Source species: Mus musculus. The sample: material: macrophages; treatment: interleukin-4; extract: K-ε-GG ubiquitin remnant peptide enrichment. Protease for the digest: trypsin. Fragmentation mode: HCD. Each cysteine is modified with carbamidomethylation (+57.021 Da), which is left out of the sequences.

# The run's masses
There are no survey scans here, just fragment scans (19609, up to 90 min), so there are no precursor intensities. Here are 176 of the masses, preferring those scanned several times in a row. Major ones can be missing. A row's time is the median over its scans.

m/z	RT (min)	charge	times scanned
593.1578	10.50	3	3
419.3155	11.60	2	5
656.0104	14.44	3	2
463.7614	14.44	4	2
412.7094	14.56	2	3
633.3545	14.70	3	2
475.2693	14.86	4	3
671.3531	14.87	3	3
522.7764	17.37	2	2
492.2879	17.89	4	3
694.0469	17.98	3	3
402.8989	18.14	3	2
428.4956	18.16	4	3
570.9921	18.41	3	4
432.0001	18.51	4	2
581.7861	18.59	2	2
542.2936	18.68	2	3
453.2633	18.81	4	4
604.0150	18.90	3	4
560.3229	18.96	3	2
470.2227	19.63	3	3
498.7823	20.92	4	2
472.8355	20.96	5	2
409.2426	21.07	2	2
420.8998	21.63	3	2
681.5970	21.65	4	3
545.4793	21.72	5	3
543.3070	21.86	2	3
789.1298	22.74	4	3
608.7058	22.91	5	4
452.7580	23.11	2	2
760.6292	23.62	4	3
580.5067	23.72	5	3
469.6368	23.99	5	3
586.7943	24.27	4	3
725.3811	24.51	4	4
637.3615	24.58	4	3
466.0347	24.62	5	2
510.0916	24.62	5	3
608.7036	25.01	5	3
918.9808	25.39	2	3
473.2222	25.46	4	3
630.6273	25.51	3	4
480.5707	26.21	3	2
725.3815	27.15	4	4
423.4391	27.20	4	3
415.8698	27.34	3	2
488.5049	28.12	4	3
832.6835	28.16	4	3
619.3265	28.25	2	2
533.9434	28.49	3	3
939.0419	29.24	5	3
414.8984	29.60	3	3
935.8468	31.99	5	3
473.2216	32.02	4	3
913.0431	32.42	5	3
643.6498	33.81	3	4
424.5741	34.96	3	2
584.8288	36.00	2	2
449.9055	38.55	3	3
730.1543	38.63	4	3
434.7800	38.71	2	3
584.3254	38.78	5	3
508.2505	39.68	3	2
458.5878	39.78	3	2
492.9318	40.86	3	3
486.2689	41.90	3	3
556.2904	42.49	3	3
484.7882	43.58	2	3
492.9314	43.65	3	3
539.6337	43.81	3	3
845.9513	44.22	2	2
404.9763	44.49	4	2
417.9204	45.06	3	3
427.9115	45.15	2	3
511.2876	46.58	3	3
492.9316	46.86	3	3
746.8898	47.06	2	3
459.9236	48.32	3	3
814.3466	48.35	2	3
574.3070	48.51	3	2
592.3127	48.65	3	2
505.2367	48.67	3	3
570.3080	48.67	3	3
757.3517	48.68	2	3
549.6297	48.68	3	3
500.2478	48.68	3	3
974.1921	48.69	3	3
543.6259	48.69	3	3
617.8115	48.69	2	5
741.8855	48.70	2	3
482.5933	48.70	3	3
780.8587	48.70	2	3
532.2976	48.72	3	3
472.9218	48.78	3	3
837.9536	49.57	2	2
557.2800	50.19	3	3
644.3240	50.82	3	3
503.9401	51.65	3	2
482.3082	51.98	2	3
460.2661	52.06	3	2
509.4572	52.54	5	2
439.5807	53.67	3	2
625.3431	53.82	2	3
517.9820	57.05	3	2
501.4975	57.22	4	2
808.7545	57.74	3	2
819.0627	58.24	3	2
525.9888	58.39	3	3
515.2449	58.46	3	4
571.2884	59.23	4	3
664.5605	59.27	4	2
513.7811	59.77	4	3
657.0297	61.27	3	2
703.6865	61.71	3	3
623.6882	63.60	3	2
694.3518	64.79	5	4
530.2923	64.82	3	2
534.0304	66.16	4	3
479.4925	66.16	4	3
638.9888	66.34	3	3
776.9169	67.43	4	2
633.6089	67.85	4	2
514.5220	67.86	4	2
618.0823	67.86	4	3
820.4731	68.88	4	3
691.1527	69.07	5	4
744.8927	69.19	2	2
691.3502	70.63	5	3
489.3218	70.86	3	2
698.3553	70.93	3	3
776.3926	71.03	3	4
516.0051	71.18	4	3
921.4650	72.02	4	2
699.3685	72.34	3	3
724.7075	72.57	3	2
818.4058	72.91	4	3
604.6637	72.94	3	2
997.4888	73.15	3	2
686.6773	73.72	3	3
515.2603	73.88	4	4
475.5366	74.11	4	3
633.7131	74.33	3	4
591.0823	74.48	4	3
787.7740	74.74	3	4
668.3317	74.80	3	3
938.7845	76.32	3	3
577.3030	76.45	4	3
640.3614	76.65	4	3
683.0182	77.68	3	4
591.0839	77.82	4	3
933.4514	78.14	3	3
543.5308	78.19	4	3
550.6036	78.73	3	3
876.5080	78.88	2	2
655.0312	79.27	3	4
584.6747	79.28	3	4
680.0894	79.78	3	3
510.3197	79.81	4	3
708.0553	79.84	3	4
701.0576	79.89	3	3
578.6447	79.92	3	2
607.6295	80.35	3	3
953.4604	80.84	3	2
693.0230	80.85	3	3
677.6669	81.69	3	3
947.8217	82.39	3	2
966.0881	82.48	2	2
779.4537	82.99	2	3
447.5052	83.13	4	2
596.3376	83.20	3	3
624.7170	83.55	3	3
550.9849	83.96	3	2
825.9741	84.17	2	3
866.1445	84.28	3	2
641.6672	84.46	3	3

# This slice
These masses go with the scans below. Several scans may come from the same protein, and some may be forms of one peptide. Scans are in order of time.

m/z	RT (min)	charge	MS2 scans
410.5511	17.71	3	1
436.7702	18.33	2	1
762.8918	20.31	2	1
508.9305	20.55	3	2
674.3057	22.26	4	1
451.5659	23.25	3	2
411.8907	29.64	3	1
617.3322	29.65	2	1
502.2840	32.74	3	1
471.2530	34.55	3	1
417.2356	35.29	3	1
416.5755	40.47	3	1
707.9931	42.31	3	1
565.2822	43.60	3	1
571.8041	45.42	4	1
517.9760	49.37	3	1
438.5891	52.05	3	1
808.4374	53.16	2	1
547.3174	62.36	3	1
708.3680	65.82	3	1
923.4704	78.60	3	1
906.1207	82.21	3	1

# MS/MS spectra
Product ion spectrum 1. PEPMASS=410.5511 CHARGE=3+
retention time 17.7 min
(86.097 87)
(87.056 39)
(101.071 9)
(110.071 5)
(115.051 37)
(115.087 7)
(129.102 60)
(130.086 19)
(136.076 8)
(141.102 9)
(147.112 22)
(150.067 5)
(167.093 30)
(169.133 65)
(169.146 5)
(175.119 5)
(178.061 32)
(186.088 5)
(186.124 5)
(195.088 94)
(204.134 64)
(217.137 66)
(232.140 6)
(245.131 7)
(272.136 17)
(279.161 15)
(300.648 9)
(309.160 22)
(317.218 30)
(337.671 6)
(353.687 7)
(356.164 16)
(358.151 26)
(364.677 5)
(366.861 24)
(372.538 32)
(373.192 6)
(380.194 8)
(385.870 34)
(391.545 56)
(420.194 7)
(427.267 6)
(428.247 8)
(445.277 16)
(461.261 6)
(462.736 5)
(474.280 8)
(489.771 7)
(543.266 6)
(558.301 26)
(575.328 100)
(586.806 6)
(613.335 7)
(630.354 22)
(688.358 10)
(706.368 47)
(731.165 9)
Assignments: 147.112 = y1 +K, 204.134 = y2 +G, 317.218 = y3 +I, 445.277 = y4 +Q, 630.354 = y6 +GQ, 391.545 = y9+++ +HYK[GG], 195.088 = b2 +GH, 358.151 = b3 +Y, 300.648 = b4++ +K[GG], 129.102 = y1-H2O, 130.086 = y1-NH3, 186.124 = y2-H2O, 427.267 = y4-H2O, 428.247 = y4-NH3, 613.335 = y6-NH3, 167.093 = a2, 543.266 = internal-HYK[GG], 86.097 = imm(L/I), 101.071 = imm(Q), 110.071 = imm(H), 136.076 = imm(Y)
Assignment: GHYK[GG]GQQIGK, probability 0.99
Source protein: Large ribosomal subunit protein uL24 (Rpl26, P61255)

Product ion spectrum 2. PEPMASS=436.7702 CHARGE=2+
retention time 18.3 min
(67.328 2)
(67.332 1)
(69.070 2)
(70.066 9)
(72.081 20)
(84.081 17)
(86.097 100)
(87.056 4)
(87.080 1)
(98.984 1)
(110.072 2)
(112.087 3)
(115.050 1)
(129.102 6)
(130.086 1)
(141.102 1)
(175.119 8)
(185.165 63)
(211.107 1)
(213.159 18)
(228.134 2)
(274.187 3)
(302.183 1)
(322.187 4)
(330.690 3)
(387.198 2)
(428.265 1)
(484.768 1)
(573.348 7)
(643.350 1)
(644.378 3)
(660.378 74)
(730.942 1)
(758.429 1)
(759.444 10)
Assignments: 175.119 = y1 +R, 274.187 = y2 +V, 573.348 = y4 +GK[GG], 660.378 = y5 +S, 330.690 = y5++, 759.444 = y6 +V, 213.159 = b2 +IV, 643.350 = y5-NH3, 185.165 = a2, 387.198 = internal-SGK[GG], 72.081 = imm(V), 86.097 = imm(L/I), 112.087 = imm(R-NH3)
Assignment: IVSGK[GG]VR, probability 0.80; else other, probability 0.20
Source protein: cAMP-dependent protein kinase catalytic subunit beta (Prkacb, P68181) (or a close relative), if the peptide is right

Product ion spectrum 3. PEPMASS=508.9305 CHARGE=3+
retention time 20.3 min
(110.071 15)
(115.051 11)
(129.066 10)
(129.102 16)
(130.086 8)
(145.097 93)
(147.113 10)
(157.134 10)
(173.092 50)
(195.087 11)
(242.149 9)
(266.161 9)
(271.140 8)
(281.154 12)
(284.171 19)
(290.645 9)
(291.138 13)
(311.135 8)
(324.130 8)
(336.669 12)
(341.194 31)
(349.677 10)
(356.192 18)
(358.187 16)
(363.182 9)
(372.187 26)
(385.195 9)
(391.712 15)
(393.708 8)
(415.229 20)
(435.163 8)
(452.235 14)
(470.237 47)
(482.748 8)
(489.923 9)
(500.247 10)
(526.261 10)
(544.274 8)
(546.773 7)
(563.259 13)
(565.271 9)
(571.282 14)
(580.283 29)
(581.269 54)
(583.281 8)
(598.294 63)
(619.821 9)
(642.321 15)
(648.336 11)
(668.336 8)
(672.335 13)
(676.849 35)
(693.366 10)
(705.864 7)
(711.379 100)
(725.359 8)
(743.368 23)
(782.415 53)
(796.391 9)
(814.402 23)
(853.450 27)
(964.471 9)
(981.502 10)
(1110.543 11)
Assignments: 147.113 = y1 +K, 284.171 = y2 +H, 341.194 = y3 +G, 470.237 = y4 +E, 598.294 = y5 +Q, 711.379 = y6 +L, 356.192 = y6++, 782.415 = y7 +A, 391.712 = y7++, 853.450 = y8 +A, 981.502 = y9 +Q, 1110.543 = y10 +E, 676.849 = y11++ +K[GG], 173.092 = b2 +TA, 415.229 = b3 +K[GG], 544.274 = b4 +E, 672.335 = b5 +Q, 336.669 = b5++, 743.368 = b6 +A, 372.187 = b6++, 814.402 = b7 +A, 129.102 = y1-H2O, 130.086 = y1-NH3, 266.161 = y2-H2O, 580.283 = y5-H2O, 581.269 = y5-NH3, 290.645 = y5-H2O++, 291.138 = y5-NH3++, 693.366 = y6-H2O, 482.748 = y9-NH3++, 546.773 = y10-H2O++, 668.336 = y11-NH3++, 526.261 = b4-H2O, 725.359 = b6-H2O, 363.182 = b6-H2O++, 796.391 = b7-H2O, 145.097 = a2, 195.087 = internal-GH, 242.149 = internal-LQ, 271.140 = internal-QAA, 324.130 = internal-EGH, 500.247 = internal-K[GG]EQ, 571.282 = internal-AK[GG]EQ, 110.071 = imm(H)
Assignment: TAK[GG]EQAALQEGHK, probability 0.99
Source protein: Large neutral amino acids transporter small subunit 4 (Slc43a2, Q8CGA3)

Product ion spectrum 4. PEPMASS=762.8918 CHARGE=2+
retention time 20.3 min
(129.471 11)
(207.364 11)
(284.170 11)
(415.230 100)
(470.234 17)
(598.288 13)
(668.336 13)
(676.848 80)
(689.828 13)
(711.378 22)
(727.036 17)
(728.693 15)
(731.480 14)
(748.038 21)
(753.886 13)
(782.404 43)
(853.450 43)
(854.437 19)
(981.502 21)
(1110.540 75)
Same neutral mass as scan 3, at another charge and at about the same time. Shared peaks include scan 3's y4, y5, y6, y7, y8, y9, y10 and y11++.
Assignments: 284.170 = y2 +HK, 470.234 = y4 +EG, 598.288 = y5 +Q, 711.378 = y6 +L, 782.404 = y7 +A, 853.450 = y8 +A, 981.502 = y9 +Q, 1110.540 = y10 +E, 676.848 = y11++ +K[GG], 415.230 = b3 +TAK[GG], 689.828 = b12++, 668.336 = y11-NH3++, 753.886 = p-H2O++
Assignment: TAK[GG]EQAALQEGHK, probability 0.99
Source protein: Large neutral amino acids transporter small subunit 4 (Slc43a2, Q8CGA3)

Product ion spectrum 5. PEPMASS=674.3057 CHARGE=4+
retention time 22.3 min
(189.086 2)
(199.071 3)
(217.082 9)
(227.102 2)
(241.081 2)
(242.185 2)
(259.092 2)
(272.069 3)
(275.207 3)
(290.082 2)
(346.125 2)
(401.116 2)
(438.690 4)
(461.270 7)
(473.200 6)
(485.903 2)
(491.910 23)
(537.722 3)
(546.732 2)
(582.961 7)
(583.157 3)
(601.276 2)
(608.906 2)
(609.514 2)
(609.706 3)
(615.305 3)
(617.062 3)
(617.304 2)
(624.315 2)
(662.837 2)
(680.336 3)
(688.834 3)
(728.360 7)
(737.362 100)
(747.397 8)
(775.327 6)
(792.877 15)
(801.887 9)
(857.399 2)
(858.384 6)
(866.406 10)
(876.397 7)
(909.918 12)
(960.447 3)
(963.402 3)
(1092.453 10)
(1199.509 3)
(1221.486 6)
Assignments: 275.207 = y2 +KK, 461.270 = y4 +GE, 747.397 = y7 +GTQ, 624.315 = y10++ +EK[GG]E, 688.834 = y11++ +E, 737.362 = y12++ +P, 491.910 = y12+++, 801.887 = y13++ +E, 866.406 = y14++ +E, 909.918 = y15++ +S, 960.447 = y16++ +T, 242.185 = b2 +LK, 775.327 = b6, 438.690 = b7++ +T, 963.402 = b8 +S, 1092.453 = b9 +E, 546.732 = b9++, 1221.486 = b10 +E, 615.305 = y10-H2O++, 728.360 = y12-H2O++, 792.877 = y13-H2O++, 857.399 = y14-H2O++, 473.200 = b8-H2O++, 537.722 = b9-H2O++, 189.086 = internal-TS, 199.071 = internal-DT-H2O, 217.082 = internal-DT, 227.102 = internal-EP, 241.081 = internal-EE-H2O, 259.092 = internal-EE, 272.069 = internal-EC-H2O, 290.082 = internal-EC, 346.125 = internal-EDT
Assignment: LKECEDTSEEPEEK[GG]EGTQGEKK, probability 0.99
Source protein: Large neutral amino acids transporter small subunit 4 (Slc43a2, Q8CGA3)

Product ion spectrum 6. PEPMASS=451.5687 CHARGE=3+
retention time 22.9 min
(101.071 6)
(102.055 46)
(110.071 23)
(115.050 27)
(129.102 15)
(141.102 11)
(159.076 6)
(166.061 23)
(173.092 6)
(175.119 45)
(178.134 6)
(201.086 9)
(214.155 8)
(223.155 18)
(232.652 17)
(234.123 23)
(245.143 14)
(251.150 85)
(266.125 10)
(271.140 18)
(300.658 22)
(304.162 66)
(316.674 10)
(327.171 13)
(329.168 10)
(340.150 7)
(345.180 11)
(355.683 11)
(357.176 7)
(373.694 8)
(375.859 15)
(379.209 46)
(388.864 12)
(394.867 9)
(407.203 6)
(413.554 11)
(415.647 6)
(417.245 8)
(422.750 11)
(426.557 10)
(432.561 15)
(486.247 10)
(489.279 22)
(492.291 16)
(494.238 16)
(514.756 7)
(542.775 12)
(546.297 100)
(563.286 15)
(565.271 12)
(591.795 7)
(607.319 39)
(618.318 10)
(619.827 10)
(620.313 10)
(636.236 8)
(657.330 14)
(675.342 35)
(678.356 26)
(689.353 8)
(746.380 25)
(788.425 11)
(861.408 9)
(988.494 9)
Assignments: 175.119 = y1 +R, 304.162 = y2 +E, 546.297 = y3 +K[GG], 675.342 = y4 +E, 746.380 = y5 +A, 373.694 = y5++, 861.408 = y6 +D, 620.313 = y9++ +HQL, 251.150 = b2 +LH, 379.209 = b3 +Q, 492.291 = b4 +L, 607.319 = b5 +D, 678.356 = b6 +A, 657.330 = y4-H2O, 329.168 = y4-H2O++, 542.775 = y8-H2O++, 223.155 = a2, 173.092 = internal-AE-CO, 201.086 = internal-AE, 266.125 = internal-HQ, 357.176 = internal-QLD, 494.238 = internal-HQLD, 101.071 = imm(Q), 102.055 = imm(E), 110.071 = imm(H)
Assignment: LHQLDAEK[GG]ER, probability 0.99
Source protein: Tripeptidyl-peptidase 2 (Tpp2, Q64514)

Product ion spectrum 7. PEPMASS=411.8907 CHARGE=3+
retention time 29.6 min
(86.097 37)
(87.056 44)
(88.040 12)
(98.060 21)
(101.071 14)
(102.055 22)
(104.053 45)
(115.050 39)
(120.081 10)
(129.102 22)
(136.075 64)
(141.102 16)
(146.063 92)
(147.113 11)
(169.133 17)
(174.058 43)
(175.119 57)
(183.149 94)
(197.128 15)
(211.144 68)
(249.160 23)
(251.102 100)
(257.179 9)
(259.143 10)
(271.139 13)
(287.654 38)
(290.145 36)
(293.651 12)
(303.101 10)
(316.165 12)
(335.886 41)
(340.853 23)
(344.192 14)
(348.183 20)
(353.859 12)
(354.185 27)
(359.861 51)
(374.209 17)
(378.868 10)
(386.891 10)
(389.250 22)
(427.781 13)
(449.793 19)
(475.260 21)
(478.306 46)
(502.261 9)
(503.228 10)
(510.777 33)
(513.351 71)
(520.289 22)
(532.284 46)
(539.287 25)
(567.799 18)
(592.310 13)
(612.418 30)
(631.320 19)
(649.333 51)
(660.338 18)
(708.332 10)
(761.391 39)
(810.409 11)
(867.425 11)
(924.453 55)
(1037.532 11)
Assignments: 175.119 = y1 +R, 290.145 = y2 +D, 532.284 = y3 +K[GG], 660.338 = y4 +Q, 761.391 = y5 +T, 924.453 = y6 +Y, 1037.532 = y7 +L, 567.799 = y8++ +P, 378.868 = y8+++, 197.128 = b2 +VP, 169.133 = a2, 374.209 = internal-PLY, 86.097 = imm(L/I), 88.040 = imm(D), 101.071 = imm(Q), 136.075 = imm(Y)
Assignment: VPLYTQK[GG]DR, probability 0.99
Source protein: Tudor-interacting repair regulator protein (Nudt16l1, Q8VHN8)

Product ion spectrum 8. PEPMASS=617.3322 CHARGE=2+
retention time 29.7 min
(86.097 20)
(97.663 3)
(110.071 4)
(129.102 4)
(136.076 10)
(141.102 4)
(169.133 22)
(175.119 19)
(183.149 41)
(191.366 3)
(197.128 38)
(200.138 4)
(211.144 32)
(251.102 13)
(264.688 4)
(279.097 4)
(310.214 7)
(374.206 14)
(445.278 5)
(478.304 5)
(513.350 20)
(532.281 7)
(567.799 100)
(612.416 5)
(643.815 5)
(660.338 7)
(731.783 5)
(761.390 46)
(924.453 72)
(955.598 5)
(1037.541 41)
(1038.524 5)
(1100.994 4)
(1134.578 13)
The same neutral mass as scan 7, at another charge and at about the same time. Shared peaks include scan 7's b2, y1, y3, y4, y5, y6, y7 and y8++.
Assignments: 175.119 = y1 +R, 532.281 = y3 +K[GG]D, 660.338 = y4 +Q, 761.390 = y5 +T, 924.453 = y6 +Y, 1037.541 = y7 +L, 1134.578 = y8 +P, 567.799 = y8++, 197.128 = b2 +VP, 310.214 = b3 +L, 169.133 = a2, 183.149 = internal-PL-CO, 211.144 = internal-PL, 374.206 = internal-PLY, 86.097 = imm(L/I), 136.076 = imm(Y)
Assignment: VPLYTQK[GG]DR, probability 0.99
Source protein: Tudor-interacting repair regulator protein (Nudt16l1, Q8VHN8)

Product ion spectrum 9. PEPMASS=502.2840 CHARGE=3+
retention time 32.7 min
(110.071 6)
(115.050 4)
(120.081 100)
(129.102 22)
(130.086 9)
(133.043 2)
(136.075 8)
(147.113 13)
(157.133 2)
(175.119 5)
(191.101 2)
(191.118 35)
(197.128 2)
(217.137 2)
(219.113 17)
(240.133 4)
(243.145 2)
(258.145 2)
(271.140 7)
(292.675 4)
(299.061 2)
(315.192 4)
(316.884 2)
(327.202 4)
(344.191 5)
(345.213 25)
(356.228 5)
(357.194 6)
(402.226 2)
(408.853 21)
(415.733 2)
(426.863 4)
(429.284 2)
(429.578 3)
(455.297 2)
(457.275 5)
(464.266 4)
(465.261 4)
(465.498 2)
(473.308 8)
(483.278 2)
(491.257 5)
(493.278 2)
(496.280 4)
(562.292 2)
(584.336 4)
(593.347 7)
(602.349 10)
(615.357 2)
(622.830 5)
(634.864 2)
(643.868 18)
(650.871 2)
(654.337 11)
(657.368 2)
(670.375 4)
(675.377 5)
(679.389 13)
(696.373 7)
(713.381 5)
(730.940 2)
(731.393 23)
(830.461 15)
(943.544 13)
Assignments: 147.113 = y1 +K, 345.213 = y3 +PT, 473.308 = y4 +K, 602.349 = y5 +E, 731.393 = y6 +E, 830.461 = y7 +V, 415.733 = y7++, 943.544 = y8 +L, 593.347 = y9++ +K[GG], 643.868 = y10++ +T, 429.578 = y10+++, 679.389 = y11++ +A, 219.113 = b2 +FA, 562.292 = b4 +TK[GG], 675.377 = b5 +L, 129.102 = y1-H2O, 130.086 = y1-NH3, 327.202 = y3-H2O, 455.297 = y4-H2O, 584.336 = y5-H2O, 292.675 = y5-H2O++, 713.381 = y6-H2O, 357.194 = y6-H2O++, 634.864 = y10-H2O++, 657.368 = b5-H2O, 191.118 = a2, 496.280 = p-H2O+++, 240.133 = internal-EK-H2O, 258.145 = internal-EK, 344.191 = internal-TK[GG], 356.228 = internal-K[GG]L, 457.275 = internal-TK[GG]L, 120.081 = imm(F)
Assignment: FATK[GG]LVEEKPTK, probability 0.99
Source protein: Tripeptidyl-peptidase 2 (Tpp2, Q64514)

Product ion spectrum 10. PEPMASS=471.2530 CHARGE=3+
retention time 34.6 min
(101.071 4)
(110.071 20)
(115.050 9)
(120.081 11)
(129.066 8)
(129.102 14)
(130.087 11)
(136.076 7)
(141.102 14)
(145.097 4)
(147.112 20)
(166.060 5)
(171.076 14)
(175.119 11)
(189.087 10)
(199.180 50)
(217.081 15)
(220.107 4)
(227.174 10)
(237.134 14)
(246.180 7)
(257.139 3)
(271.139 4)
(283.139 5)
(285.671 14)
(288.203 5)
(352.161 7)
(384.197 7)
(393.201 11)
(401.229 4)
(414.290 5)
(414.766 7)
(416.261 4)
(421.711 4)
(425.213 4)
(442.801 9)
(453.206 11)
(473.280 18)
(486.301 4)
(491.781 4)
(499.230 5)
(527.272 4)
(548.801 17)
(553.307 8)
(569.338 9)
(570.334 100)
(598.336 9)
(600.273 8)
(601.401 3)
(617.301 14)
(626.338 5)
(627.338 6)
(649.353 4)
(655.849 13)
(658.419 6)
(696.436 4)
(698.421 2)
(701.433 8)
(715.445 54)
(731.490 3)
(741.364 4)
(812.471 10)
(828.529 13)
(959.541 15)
Assignments: 175.119 = y1 +R, 288.203 = y2 +I, 416.261 = y3 +Q, 473.280 = y4 +G, 570.334 = y5 +P, 285.671 = y5++, 812.471 = y6 +K[GG], 959.541 = y7 +F, 548.801 = y8++ +H, 598.336 = y9++ +V, 655.849 = y10++ +D, 217.081 = b2 +TD, 453.206 = b4 +VH, 600.273 = b5 +F, 421.711 = b6++ +K[GG], 553.307 = y5-NH3, 189.087 = a2, 425.213 = a4, 237.134 = internal-VH, 283.139 = internal-PGQ, 352.161 = internal-DVH, 499.230 = internal-DVHF, 527.272 = internal-HFK[GG], 626.338 = internal-VHFK[GG], 101.071 = imm(Q), 110.071 = imm(H), 120.081 = imm(F)
Assignment: TDVHFK[GG]PGQIR, probability 0.99
Source protein: Tripeptidyl-peptidase 2 (Tpp2, Q64514)

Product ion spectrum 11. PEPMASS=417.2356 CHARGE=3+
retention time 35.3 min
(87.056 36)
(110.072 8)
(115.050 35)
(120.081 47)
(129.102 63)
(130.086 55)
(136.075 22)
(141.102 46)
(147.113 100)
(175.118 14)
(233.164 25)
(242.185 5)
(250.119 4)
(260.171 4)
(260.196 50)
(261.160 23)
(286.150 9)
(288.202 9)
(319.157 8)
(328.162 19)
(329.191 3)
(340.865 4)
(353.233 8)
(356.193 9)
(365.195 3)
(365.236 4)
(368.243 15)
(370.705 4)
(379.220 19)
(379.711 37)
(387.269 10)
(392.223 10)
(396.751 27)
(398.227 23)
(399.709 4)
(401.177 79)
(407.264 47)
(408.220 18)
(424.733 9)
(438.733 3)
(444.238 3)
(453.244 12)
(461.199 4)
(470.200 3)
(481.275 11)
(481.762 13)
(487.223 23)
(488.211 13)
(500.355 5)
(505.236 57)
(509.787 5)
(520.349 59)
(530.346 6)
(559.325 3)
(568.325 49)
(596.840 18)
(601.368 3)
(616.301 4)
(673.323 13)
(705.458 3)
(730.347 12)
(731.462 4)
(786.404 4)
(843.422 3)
Assignments: 147.113 = y1 +K, 260.196 = y2 +L, 407.264 = y3 +F, 520.349 = y4 +L, 286.150 = b2 +RE, 401.177 = b3 +D, 488.211 = b4 +S, 730.347 = b5 +K[GG], 129.102 = y1-H2O, 130.086 = y1-NH3, 242.185 = y2-H2O, 470.200 = b4-H2O, 120.081 = imm(F)
Assignment: REDSK[GG]LFLK, probability 0.99
Source protein: Large neutral amino acids transporter small subunit 4 (Slc43a2, Q8CGA3)

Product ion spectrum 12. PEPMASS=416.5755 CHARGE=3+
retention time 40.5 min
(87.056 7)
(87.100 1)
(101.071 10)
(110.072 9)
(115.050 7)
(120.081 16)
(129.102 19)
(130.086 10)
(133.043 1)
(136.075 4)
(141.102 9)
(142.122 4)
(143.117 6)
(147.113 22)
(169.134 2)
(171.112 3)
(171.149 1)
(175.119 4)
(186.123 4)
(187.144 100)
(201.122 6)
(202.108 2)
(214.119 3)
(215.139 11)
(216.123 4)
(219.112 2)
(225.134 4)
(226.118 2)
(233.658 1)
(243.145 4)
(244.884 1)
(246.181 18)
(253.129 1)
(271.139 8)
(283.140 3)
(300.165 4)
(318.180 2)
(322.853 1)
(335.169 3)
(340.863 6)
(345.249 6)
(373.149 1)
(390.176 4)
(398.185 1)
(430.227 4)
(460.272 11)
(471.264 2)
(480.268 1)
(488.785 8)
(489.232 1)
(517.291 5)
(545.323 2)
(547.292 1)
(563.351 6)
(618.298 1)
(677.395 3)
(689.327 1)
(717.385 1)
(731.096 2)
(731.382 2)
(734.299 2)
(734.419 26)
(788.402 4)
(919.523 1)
Assignments: 147.113 = y1 +K, 246.181 = y2 +V, 345.249 = y3 +V, 563.351 = y5 +FA, 677.395 = y6 +N, 734.419 = y7 +G, 488.785 = y8++ +K[GG], 517.291 = y9++ +G, 215.139 = b2 +TL, 129.102 = y1-H2O, 130.086 = y1-NH3, 717.385 = y7-NH3, 480.268 = y8-NH3++, 187.144 = a2, 143.117 = internal-LG-CO, 171.112 = internal-LG, 219.112 = internal-FA, 300.165 = internal-GK[GG], 318.180 = internal-FAV, 390.176 = internal-GNFA, 87.056 = imm(N), 120.081 = imm(F)
Assignment: TLGK[GG]GNFAVVK, probability 0.70; else TIGK[GG]GNFAVVK, probability 0.30
These differ only by I and L, which have the same mass.
Source protein: Serine/threonine-protein kinase SIK2 (Sik2, Q8CFH6) (or a close relative)

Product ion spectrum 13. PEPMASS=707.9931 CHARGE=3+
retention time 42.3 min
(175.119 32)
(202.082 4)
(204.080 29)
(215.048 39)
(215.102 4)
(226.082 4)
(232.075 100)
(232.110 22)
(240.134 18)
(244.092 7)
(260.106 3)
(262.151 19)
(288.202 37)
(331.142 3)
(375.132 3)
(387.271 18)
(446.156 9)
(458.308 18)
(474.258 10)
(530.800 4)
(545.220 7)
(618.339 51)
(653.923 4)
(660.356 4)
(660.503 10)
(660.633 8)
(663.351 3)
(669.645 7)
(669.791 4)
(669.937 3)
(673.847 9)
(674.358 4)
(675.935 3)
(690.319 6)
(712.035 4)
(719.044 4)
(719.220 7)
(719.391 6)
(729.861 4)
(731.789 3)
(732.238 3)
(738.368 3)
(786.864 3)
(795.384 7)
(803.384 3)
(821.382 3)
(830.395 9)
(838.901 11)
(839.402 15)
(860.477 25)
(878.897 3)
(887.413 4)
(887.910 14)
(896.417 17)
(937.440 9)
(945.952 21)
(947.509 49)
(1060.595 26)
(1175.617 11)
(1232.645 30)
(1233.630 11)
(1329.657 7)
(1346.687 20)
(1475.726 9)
Assignments: 175.119 = y1 +R, 288.202 = y2 +L, 387.271 = y3 +V, 458.308 = y4 +A, 618.339 = y5 +C, 860.477 = y6 +K[GG], 947.509 = y7 +S, 474.258 = y7++, 1060.595 = y8 +L, 530.800 = y8++, 1175.617 = y9 +D, 1232.645 = y10 +G, 1346.687 = y11 +N, 673.847 = y11++, 1475.726 = y12 +E, 738.368 = y12++, 795.384 = y13++ +N, 838.901 = y14++ +S, 896.417 = y15++ +D, 945.952 = y16++ +V, 232.075 = b2 +AC, 331.142 = b3 +V, 1329.657 = y11-NH3, 729.861 = y12-NH3++, 830.395 = y14-NH3++, 887.413 = y15-H2O++, 887.910 = y15-NH3++, 937.440 = y16-NH3++, 204.080 = a2, 202.082 = internal-SN, 215.102 = internal-VD, 226.082 = internal-NE-H2O, 232.110 = internal-CV-CO, 244.092 = internal-NE, 260.106 = internal-CV, 375.132 = internal-CVD, 839.402 = y14++ 13C
Assignment: ACVDSNENGDLSK[GG]CAVLR, probability 0.99
Source protein: Tripeptidyl-peptidase 2 (Tpp2, Q64514)

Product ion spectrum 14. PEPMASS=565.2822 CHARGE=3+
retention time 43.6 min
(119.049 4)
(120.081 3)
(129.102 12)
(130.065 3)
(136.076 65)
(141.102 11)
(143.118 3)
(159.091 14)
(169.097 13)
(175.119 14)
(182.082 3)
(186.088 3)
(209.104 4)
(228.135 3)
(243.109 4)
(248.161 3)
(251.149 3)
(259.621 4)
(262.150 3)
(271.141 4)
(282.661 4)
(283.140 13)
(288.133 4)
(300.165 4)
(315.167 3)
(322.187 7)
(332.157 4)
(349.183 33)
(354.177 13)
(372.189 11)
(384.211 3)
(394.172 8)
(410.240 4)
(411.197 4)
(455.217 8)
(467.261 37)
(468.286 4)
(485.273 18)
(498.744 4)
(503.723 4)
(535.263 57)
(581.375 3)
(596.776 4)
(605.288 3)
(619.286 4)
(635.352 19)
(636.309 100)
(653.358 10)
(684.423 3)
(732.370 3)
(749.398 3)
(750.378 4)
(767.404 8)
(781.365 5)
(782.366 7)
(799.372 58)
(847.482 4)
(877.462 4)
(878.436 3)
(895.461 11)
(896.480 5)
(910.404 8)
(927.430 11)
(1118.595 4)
Assignments: 175.119 = y1 +R, 262.150 = y2 +S, 349.183 = y3 +S, 535.263 = y4 +W, 636.309 = y5 +T, 799.372 = y6 +Y, 927.430 = y7 +Q, 605.288 = y10++ +PAN, 372.189 = b2 +EK[GG], 485.273 = b3 +L, 653.358 = b5 +PA, 767.404 = b6 +N, 384.211 = b6++, 895.461 = b7 +Q, 332.157 = y3-NH3, 259.621 = y4-NH3++, 619.286 = y5-NH3, 781.365 = y6-H2O, 910.404 = y7-NH3, 455.217 = y7-H2O++, 596.776 = y10-NH3++, 354.177 = b2-H2O, 467.261 = b3-H2O, 282.661 = b4-H2O++, 635.352 = b5-H2O, 749.398 = b6-H2O, 750.378 = b6-NH3, 877.462 = b7-H2O, 878.436 = b7-NH3, 141.102 = internal-PA-CO, 169.097 = internal-PA, 186.088 = internal-AN, 243.109 = internal-NQ, 283.140 = internal-PAN, 288.133 = internal-TW, 411.197 = internal-PANQ, 136.076 = imm(Y), 159.091 = imm(W)
Assignment: EK[GG]LPANQYTWSSR, probability 0.99
Source protein: Tripeptidyl-peptidase 2 (Tpp2, Q64514)

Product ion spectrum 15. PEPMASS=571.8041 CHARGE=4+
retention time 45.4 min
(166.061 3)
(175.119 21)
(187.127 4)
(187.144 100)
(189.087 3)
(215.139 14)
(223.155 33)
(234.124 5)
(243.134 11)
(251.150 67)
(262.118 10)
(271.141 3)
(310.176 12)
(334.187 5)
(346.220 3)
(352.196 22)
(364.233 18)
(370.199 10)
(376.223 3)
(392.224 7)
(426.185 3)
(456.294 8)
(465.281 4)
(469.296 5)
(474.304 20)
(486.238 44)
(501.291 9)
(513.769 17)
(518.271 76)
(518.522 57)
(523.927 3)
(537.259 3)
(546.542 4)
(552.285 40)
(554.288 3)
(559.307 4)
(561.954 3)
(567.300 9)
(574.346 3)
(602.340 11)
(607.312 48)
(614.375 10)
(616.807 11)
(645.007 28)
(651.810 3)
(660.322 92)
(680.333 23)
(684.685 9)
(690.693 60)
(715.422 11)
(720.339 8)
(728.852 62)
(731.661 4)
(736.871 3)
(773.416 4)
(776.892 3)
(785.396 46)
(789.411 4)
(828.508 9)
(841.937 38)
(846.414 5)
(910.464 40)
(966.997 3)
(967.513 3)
Assignments: 175.119 = y1 +R, 474.304 = y4 +SVL, 846.414 = y7 +PCD, 552.285 = y9++ +TR, 616.807 = y10++ +E, 660.322 = y11++ +S, 728.852 = y12++ +H, 486.238 = y12+++, 785.396 = y13++ +L, 523.927 = y13+++, 841.937 = y14++ +L, 910.464 = y15++ +H, 607.312 = y15+++, 645.007 = y16+++ +L, 690.693 = y17+++ +H, 518.271 = y17++++, 546.542 = y18++++ +I, 215.139 = b2 +TI, 352.196 = b3 +H, 465.281 = b4 +L, 602.340 = b5 +H, 715.422 = b6 +L, 828.508 = b7 +L, 456.294 = y4-H2O, 651.810 = y11-NH3++, 720.339 = y12-NH3++, 334.187 = b3-H2O, 187.144 = a2, 574.346 = a5, 567.300 = p-H2O++++, 223.155 = internal-IH-CO, 251.150 = internal-IH, 364.233 = internal-IHL, 501.291 = internal-IHLH, 518.522 = y17++++ 13C
Assignment: TIHLHLLHSETRPCDSVLR, probability 0.99
Source protein: Cysteinyl leukotriene receptor 1 (Cysltr1, Q99JA4)

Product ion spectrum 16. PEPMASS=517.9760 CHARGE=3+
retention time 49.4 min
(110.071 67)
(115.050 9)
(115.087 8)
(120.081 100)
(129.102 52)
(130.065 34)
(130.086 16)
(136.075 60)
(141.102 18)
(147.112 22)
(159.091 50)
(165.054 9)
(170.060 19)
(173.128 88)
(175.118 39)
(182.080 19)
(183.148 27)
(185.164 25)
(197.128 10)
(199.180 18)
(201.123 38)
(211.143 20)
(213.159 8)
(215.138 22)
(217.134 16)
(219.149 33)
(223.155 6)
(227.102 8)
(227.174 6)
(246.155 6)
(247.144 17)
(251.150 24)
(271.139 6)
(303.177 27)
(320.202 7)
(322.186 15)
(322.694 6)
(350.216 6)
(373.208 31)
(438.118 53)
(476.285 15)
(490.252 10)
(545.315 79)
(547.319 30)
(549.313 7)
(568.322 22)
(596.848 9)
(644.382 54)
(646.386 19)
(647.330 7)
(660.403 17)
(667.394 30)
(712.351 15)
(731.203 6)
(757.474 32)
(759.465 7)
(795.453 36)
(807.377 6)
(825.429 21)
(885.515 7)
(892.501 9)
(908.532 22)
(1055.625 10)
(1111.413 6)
Assignments: 175.118 = y1 +R, 303.177 = y2 +Q, 545.315 = y3 +K[GG], 644.382 = y4 +V, 322.694 = y4++, 757.474 = y5 +L, 885.515 = y6 +Q, 1055.625 = y8 +AV, 596.848 = y9++ +H, 247.144 = b2 +FV, 568.322 = b5 +LHA, 667.394 = b6 +V, 795.453 = b7 +Q, 908.532 = b8 +L, 219.149 = a2, 322.186 = internal-LHA, 350.216 = internal-VLH, 110.071 = imm(H), 120.081 = imm(F)
Assignment: FVLHAVQLVK[GG]QR, probability 0.99
Source protein: Tripeptidyl-peptidase 2 (Tpp2, Q64514)

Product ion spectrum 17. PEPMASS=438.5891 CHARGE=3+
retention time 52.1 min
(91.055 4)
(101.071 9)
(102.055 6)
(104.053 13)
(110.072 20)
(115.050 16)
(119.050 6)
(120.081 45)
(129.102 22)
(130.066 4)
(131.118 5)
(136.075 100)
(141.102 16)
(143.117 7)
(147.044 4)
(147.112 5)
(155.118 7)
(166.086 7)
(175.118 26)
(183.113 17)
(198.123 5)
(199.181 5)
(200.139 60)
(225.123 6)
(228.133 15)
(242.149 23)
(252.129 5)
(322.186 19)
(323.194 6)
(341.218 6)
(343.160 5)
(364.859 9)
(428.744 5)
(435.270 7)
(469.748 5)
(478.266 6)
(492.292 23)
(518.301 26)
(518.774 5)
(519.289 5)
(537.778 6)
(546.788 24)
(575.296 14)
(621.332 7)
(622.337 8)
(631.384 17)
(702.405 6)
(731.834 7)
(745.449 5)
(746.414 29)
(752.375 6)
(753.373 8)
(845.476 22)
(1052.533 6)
Assignments: 175.118 = y1 +R, 518.301 = y3 +TK[GG], 631.384 = y4 +L, 746.414 = y5 +D, 845.476 = y6 +V, 228.133 = b2 +NL, 341.218 = b3 +L, 478.266 = y7-H2O++, 200.139 = a2, 343.160 = internal-QVD, 101.071 = imm(Q)
Assignment: NLLQVDLTK[GG]R, probability 0.99
Source protein: cAMP-dependent protein kinase catalytic subunit beta (Prkacb, P68181) (or a close relative)

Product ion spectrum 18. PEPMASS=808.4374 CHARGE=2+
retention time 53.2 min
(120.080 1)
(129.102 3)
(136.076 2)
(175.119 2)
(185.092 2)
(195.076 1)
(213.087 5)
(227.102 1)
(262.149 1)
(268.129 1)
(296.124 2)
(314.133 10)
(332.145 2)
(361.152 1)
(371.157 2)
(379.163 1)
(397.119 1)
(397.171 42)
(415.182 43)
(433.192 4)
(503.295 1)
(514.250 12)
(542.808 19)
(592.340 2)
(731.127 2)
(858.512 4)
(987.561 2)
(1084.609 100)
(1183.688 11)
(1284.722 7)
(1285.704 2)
Assignments: 175.119 = y1 +R, 262.149 = y2 +S, 503.295 = y4 +QI, 858.512 = y6 +LK[GG], 987.561 = y7 +E, 1084.609 = y8 +P, 542.808 = y8++, 1183.688 = y9 +V, 592.340 = y9++, 1284.722 = y10 +T, 332.145 = b3 +[Acetyl]-STT, 433.192 = b4 +T, 213.087 = b2-H2O, 314.133 = b3-H2O, 415.182 = b4-H2O, 514.250 = b5-H2O, 227.102 = internal-PE
Assignment: [Acetyl]-STTTVPELK[GG]QISR, probability 0.99
Source protein: Tudor-interacting repair regulator protein (Nudt16l1, Q8VHN8)

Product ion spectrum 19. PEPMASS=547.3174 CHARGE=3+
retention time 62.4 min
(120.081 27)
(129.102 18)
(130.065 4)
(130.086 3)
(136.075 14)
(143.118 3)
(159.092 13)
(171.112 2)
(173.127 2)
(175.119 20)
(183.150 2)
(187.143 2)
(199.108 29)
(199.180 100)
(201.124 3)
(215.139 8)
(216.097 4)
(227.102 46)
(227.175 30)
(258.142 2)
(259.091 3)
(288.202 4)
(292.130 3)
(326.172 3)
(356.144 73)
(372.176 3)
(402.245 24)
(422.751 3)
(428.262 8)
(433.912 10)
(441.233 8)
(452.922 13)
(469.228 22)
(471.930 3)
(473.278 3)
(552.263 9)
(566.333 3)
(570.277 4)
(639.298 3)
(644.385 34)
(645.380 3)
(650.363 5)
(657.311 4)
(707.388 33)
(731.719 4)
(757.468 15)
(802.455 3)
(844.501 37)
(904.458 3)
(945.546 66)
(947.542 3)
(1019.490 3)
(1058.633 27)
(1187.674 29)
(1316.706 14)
Assignments: 175.119 = y1 +R, 288.202 = y2 +L, 402.245 = y3 +N, 644.385 = y4 +K[GG], 757.468 = y5 +L, 844.501 = y6 +S, 422.751 = y6++, 945.546 = y7 +T, 473.278 = y7++, 1058.633 = y8 +I, 1187.674 = y9 +E, 1316.706 = y10 +E, 707.388 = y11++ +P, 471.930 = y11+++, 227.175 = b2 +IL, 199.180 = a2, 173.127 = internal-SL-CO, 187.143 = internal-IT-CO, 199.108 = internal-PE-CO, 201.124 = internal-SL, 215.139 = internal-IT, 227.102 = internal-PE, 259.091 = internal-EE, 356.144 = internal-PEE, 372.176 = internal-EEI, 469.228 = internal-LPEE, 570.277 = internal-PEEIT, 657.311 = internal-PEEITS
Assignment: ILPEEITSLK[GG]NLR, probability 0.99
Source protein: Leucine-rich repeat-containing protein 40 (Lrrc40, Q9CRC8)

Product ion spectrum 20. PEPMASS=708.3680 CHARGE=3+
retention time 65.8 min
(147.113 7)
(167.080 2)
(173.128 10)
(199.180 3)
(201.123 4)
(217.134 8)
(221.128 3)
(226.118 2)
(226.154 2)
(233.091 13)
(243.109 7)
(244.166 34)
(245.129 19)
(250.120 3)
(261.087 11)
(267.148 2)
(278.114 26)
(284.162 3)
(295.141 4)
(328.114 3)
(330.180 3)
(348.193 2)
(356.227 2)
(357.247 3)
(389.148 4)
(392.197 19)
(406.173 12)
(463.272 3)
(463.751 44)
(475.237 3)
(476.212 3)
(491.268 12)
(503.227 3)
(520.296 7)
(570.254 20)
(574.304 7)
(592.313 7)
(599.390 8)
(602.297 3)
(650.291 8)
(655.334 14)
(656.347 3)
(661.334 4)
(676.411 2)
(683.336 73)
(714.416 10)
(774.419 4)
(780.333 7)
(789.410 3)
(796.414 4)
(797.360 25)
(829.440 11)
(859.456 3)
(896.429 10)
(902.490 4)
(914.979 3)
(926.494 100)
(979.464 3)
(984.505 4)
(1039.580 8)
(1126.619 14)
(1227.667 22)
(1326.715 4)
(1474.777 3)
Assignments: 147.113 = y1 +K, 244.166 = y2 +P, 357.247 = y3 +I, 599.390 = y4 +K[GG], 714.416 = y5 +D, 829.440 = y6 +D, 926.494 = y7 +P, 463.751 = y7++, 1039.580 = y8 +L, 520.296 = y8++, 1126.619 = y9 +S, 1227.667 = y10 +T, 1326.715 = y11 +V, 859.456 = y14++ +PFF, 278.114 = b2 +YN, 406.173 = b3 +Q, 503.227 = b4 +P, 650.291 = b5 +F, 797.360 = b6 +F, 896.429 = b7 +V, 226.154 = y2-H2O, 914.979 = y15-NH3++, 261.087 = b2-NH3, 389.148 = b3-NH3, 780.333 = b6-NH3, 979.464 = b8-H2O, 250.120 = a2, 173.128 = internal-VT-CO, 201.123 = internal-VT, 217.134 = internal-PF-CO, 226.118 = internal-QP, 243.109 = internal-NQ, 245.129 = internal-PF, 328.114 = internal-PDD, 330.180 = internal-FVT-H2O, 348.193 = internal-FVT, 356.227 = internal-K[GG]I, 392.197 = internal-PFF, 491.268 = internal-PFFV, 570.254 = internal-PDDK[GG], 592.313 = internal-PFFVT, 683.336 = internal-PDDK[GG]I
Assignment: YNQPFFVTSLPDDK[GG]IPK, probability 0.99
Source protein: Tripeptidyl-peptidase 2 (Tpp2, Q64514)

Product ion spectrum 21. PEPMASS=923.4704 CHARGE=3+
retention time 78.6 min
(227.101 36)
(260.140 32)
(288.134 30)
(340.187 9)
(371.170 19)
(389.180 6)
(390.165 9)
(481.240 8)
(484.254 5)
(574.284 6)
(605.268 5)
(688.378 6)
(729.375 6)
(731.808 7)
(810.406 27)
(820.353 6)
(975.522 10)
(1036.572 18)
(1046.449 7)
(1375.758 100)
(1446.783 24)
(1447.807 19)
Assignments: 481.240 = y4, 810.406 = y6 +SK[GG], 1036.572 = y8 +IL, 1375.758 = y11 +PEI, 688.378 = y11++, 1446.783 = y12 +A, 288.134 = b2 +TW, 389.180 = b3 +T, 820.353 = b7, 1046.449 = b9 +PE, 371.170 = b3-H2O, 484.254 = b4-H2O, 260.140 = a2, 227.101 = internal-PE, 340.187 = internal-PEI, 390.165 = internal-PEY, 574.284 = internal-PEYLA
Assignment: TWTLCGTPEYLAPEIILSK[GG]GYNK, probability 0.90
Source protein: cAMP-dependent protein kinase catalytic subunit beta (Prkacb, P68181) (or a close relative)

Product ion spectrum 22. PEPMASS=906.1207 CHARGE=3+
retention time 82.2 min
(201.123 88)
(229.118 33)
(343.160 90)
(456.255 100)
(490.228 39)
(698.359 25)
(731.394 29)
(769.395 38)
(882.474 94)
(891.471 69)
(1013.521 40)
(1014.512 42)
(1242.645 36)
Assignments: 456.255 = y4, 698.359 = y6 +NQ, 769.395 = y7 +A, 882.474 = y8 +L, 1013.521 = y9 +M, 229.118 = b2 +DL, 343.160 = b3 +N, 490.228 = b4 +F, 201.123 = a2
Assignment: DLNFLEDSPSLK[GG]DIMLANQPSPR as its M+2 isotope, probability 0.90
Source protein: Serine/threonine-protein kinase SIK2 (Sik2, Q8CFH6)

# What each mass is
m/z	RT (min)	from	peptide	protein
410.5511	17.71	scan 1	GHYK[GG]GQQIGK	Rpl26
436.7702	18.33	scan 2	IVSGK[GG]VR (uncertain)	Prkacb (or a close relative), if the peptide is right
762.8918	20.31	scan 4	TAK[GG]EQAALQEGHK	Slc43a2
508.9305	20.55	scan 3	TAK[GG]EQAALQEGHK	Slc43a2
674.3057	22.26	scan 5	LKECEDTSEEPEEK[GG]EGTQGEKK	Slc43a2
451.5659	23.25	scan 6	LHQLDAEK[GG]ER	Tpp2
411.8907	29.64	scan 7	VPLYTQK[GG]DR	Nudt16l1
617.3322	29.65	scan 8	VPLYTQK[GG]DR	Nudt16l1
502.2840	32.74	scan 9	FATK[GG]LVEEKPTK	Tpp2
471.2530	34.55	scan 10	TDVHFK[GG]PGQIR	Tpp2
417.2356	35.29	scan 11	REDSK[GG]LFLK	Slc43a2
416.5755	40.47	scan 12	TLGK[GG]GNFAVVK (I or L uncertain)	Sik2 (or a close relative)
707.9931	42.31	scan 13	ACVDSNENGDLSK[GG]CAVLR	Tpp2
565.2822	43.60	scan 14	EK[GG]LPANQYTWSSR	Tpp2
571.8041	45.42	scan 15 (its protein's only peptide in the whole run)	TIHLHLLHSETRPCDSVLR	Cysltr1 (rests on one peptide)
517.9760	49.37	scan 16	FVLHAVQLVK[GG]QR	Tpp2
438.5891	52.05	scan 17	NLLQVDLTK[GG]R	Prkacb (or a close relative)
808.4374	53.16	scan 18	[Acetyl]-STTTVPELK[GG]QISR	Nudt16l1
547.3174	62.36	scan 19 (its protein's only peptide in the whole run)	ILPEEITSLK[GG]NLR	Lrrc40 (rests on one peptide)
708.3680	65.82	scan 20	YNQPFFVTSLPDDK[GG]IPK	Tpp2
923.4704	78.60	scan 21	TWTLCGTPEYLAPEIILSK[GG]GYNK	Prkacb (or a close relative)
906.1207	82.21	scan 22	DLNFLEDSPSLK[GG]DIMLANQPSPR as its M+2 isotope	Sik2

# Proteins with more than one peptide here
- Scans 3, 4, 5 and 11: 3 peptides of Large neutral amino acids transporter small subunit 4 (Slc43a2, Q8CGA3). These scans cover residues 281-293, 389-410 and 549-557 of its 568 residues.
- Scans 6, 9, 10, 13, 14, 16 and 20: 7 peptides of Tripeptidyl-peptidase 2 (Tpp2, Q64514). These scans cover residues 208-225, 400-412, 650-660, 688-699, 945-961, 1073-1082 and 1214-1225 of its 1262 residues.
- Scans 7, 8 and 18: 2 peptides of Tudor-interacting repair regulator protein (Nudt16l1, Q8VHN8). These scans cover residues 2-14 and 145-153 of its 211 residues.
- Scans 12 and 22: 2 peptides of Serine/threonine-protein kinase SIK2 (Sik2, Q8CFH6). These scans cover residues 25-35 and 525-547 of its 931 residues. 1 of the peptides could also come from a close relative.
- Scans 17 and 21: 2 peptides of cAMP-dependent protein kinase catalytic subunit beta (Prkacb, P68181). These scans cover residues 196-218 and 272-281 of its 351 residues. Each could also come from a close relative. Scan 2 may belong here too.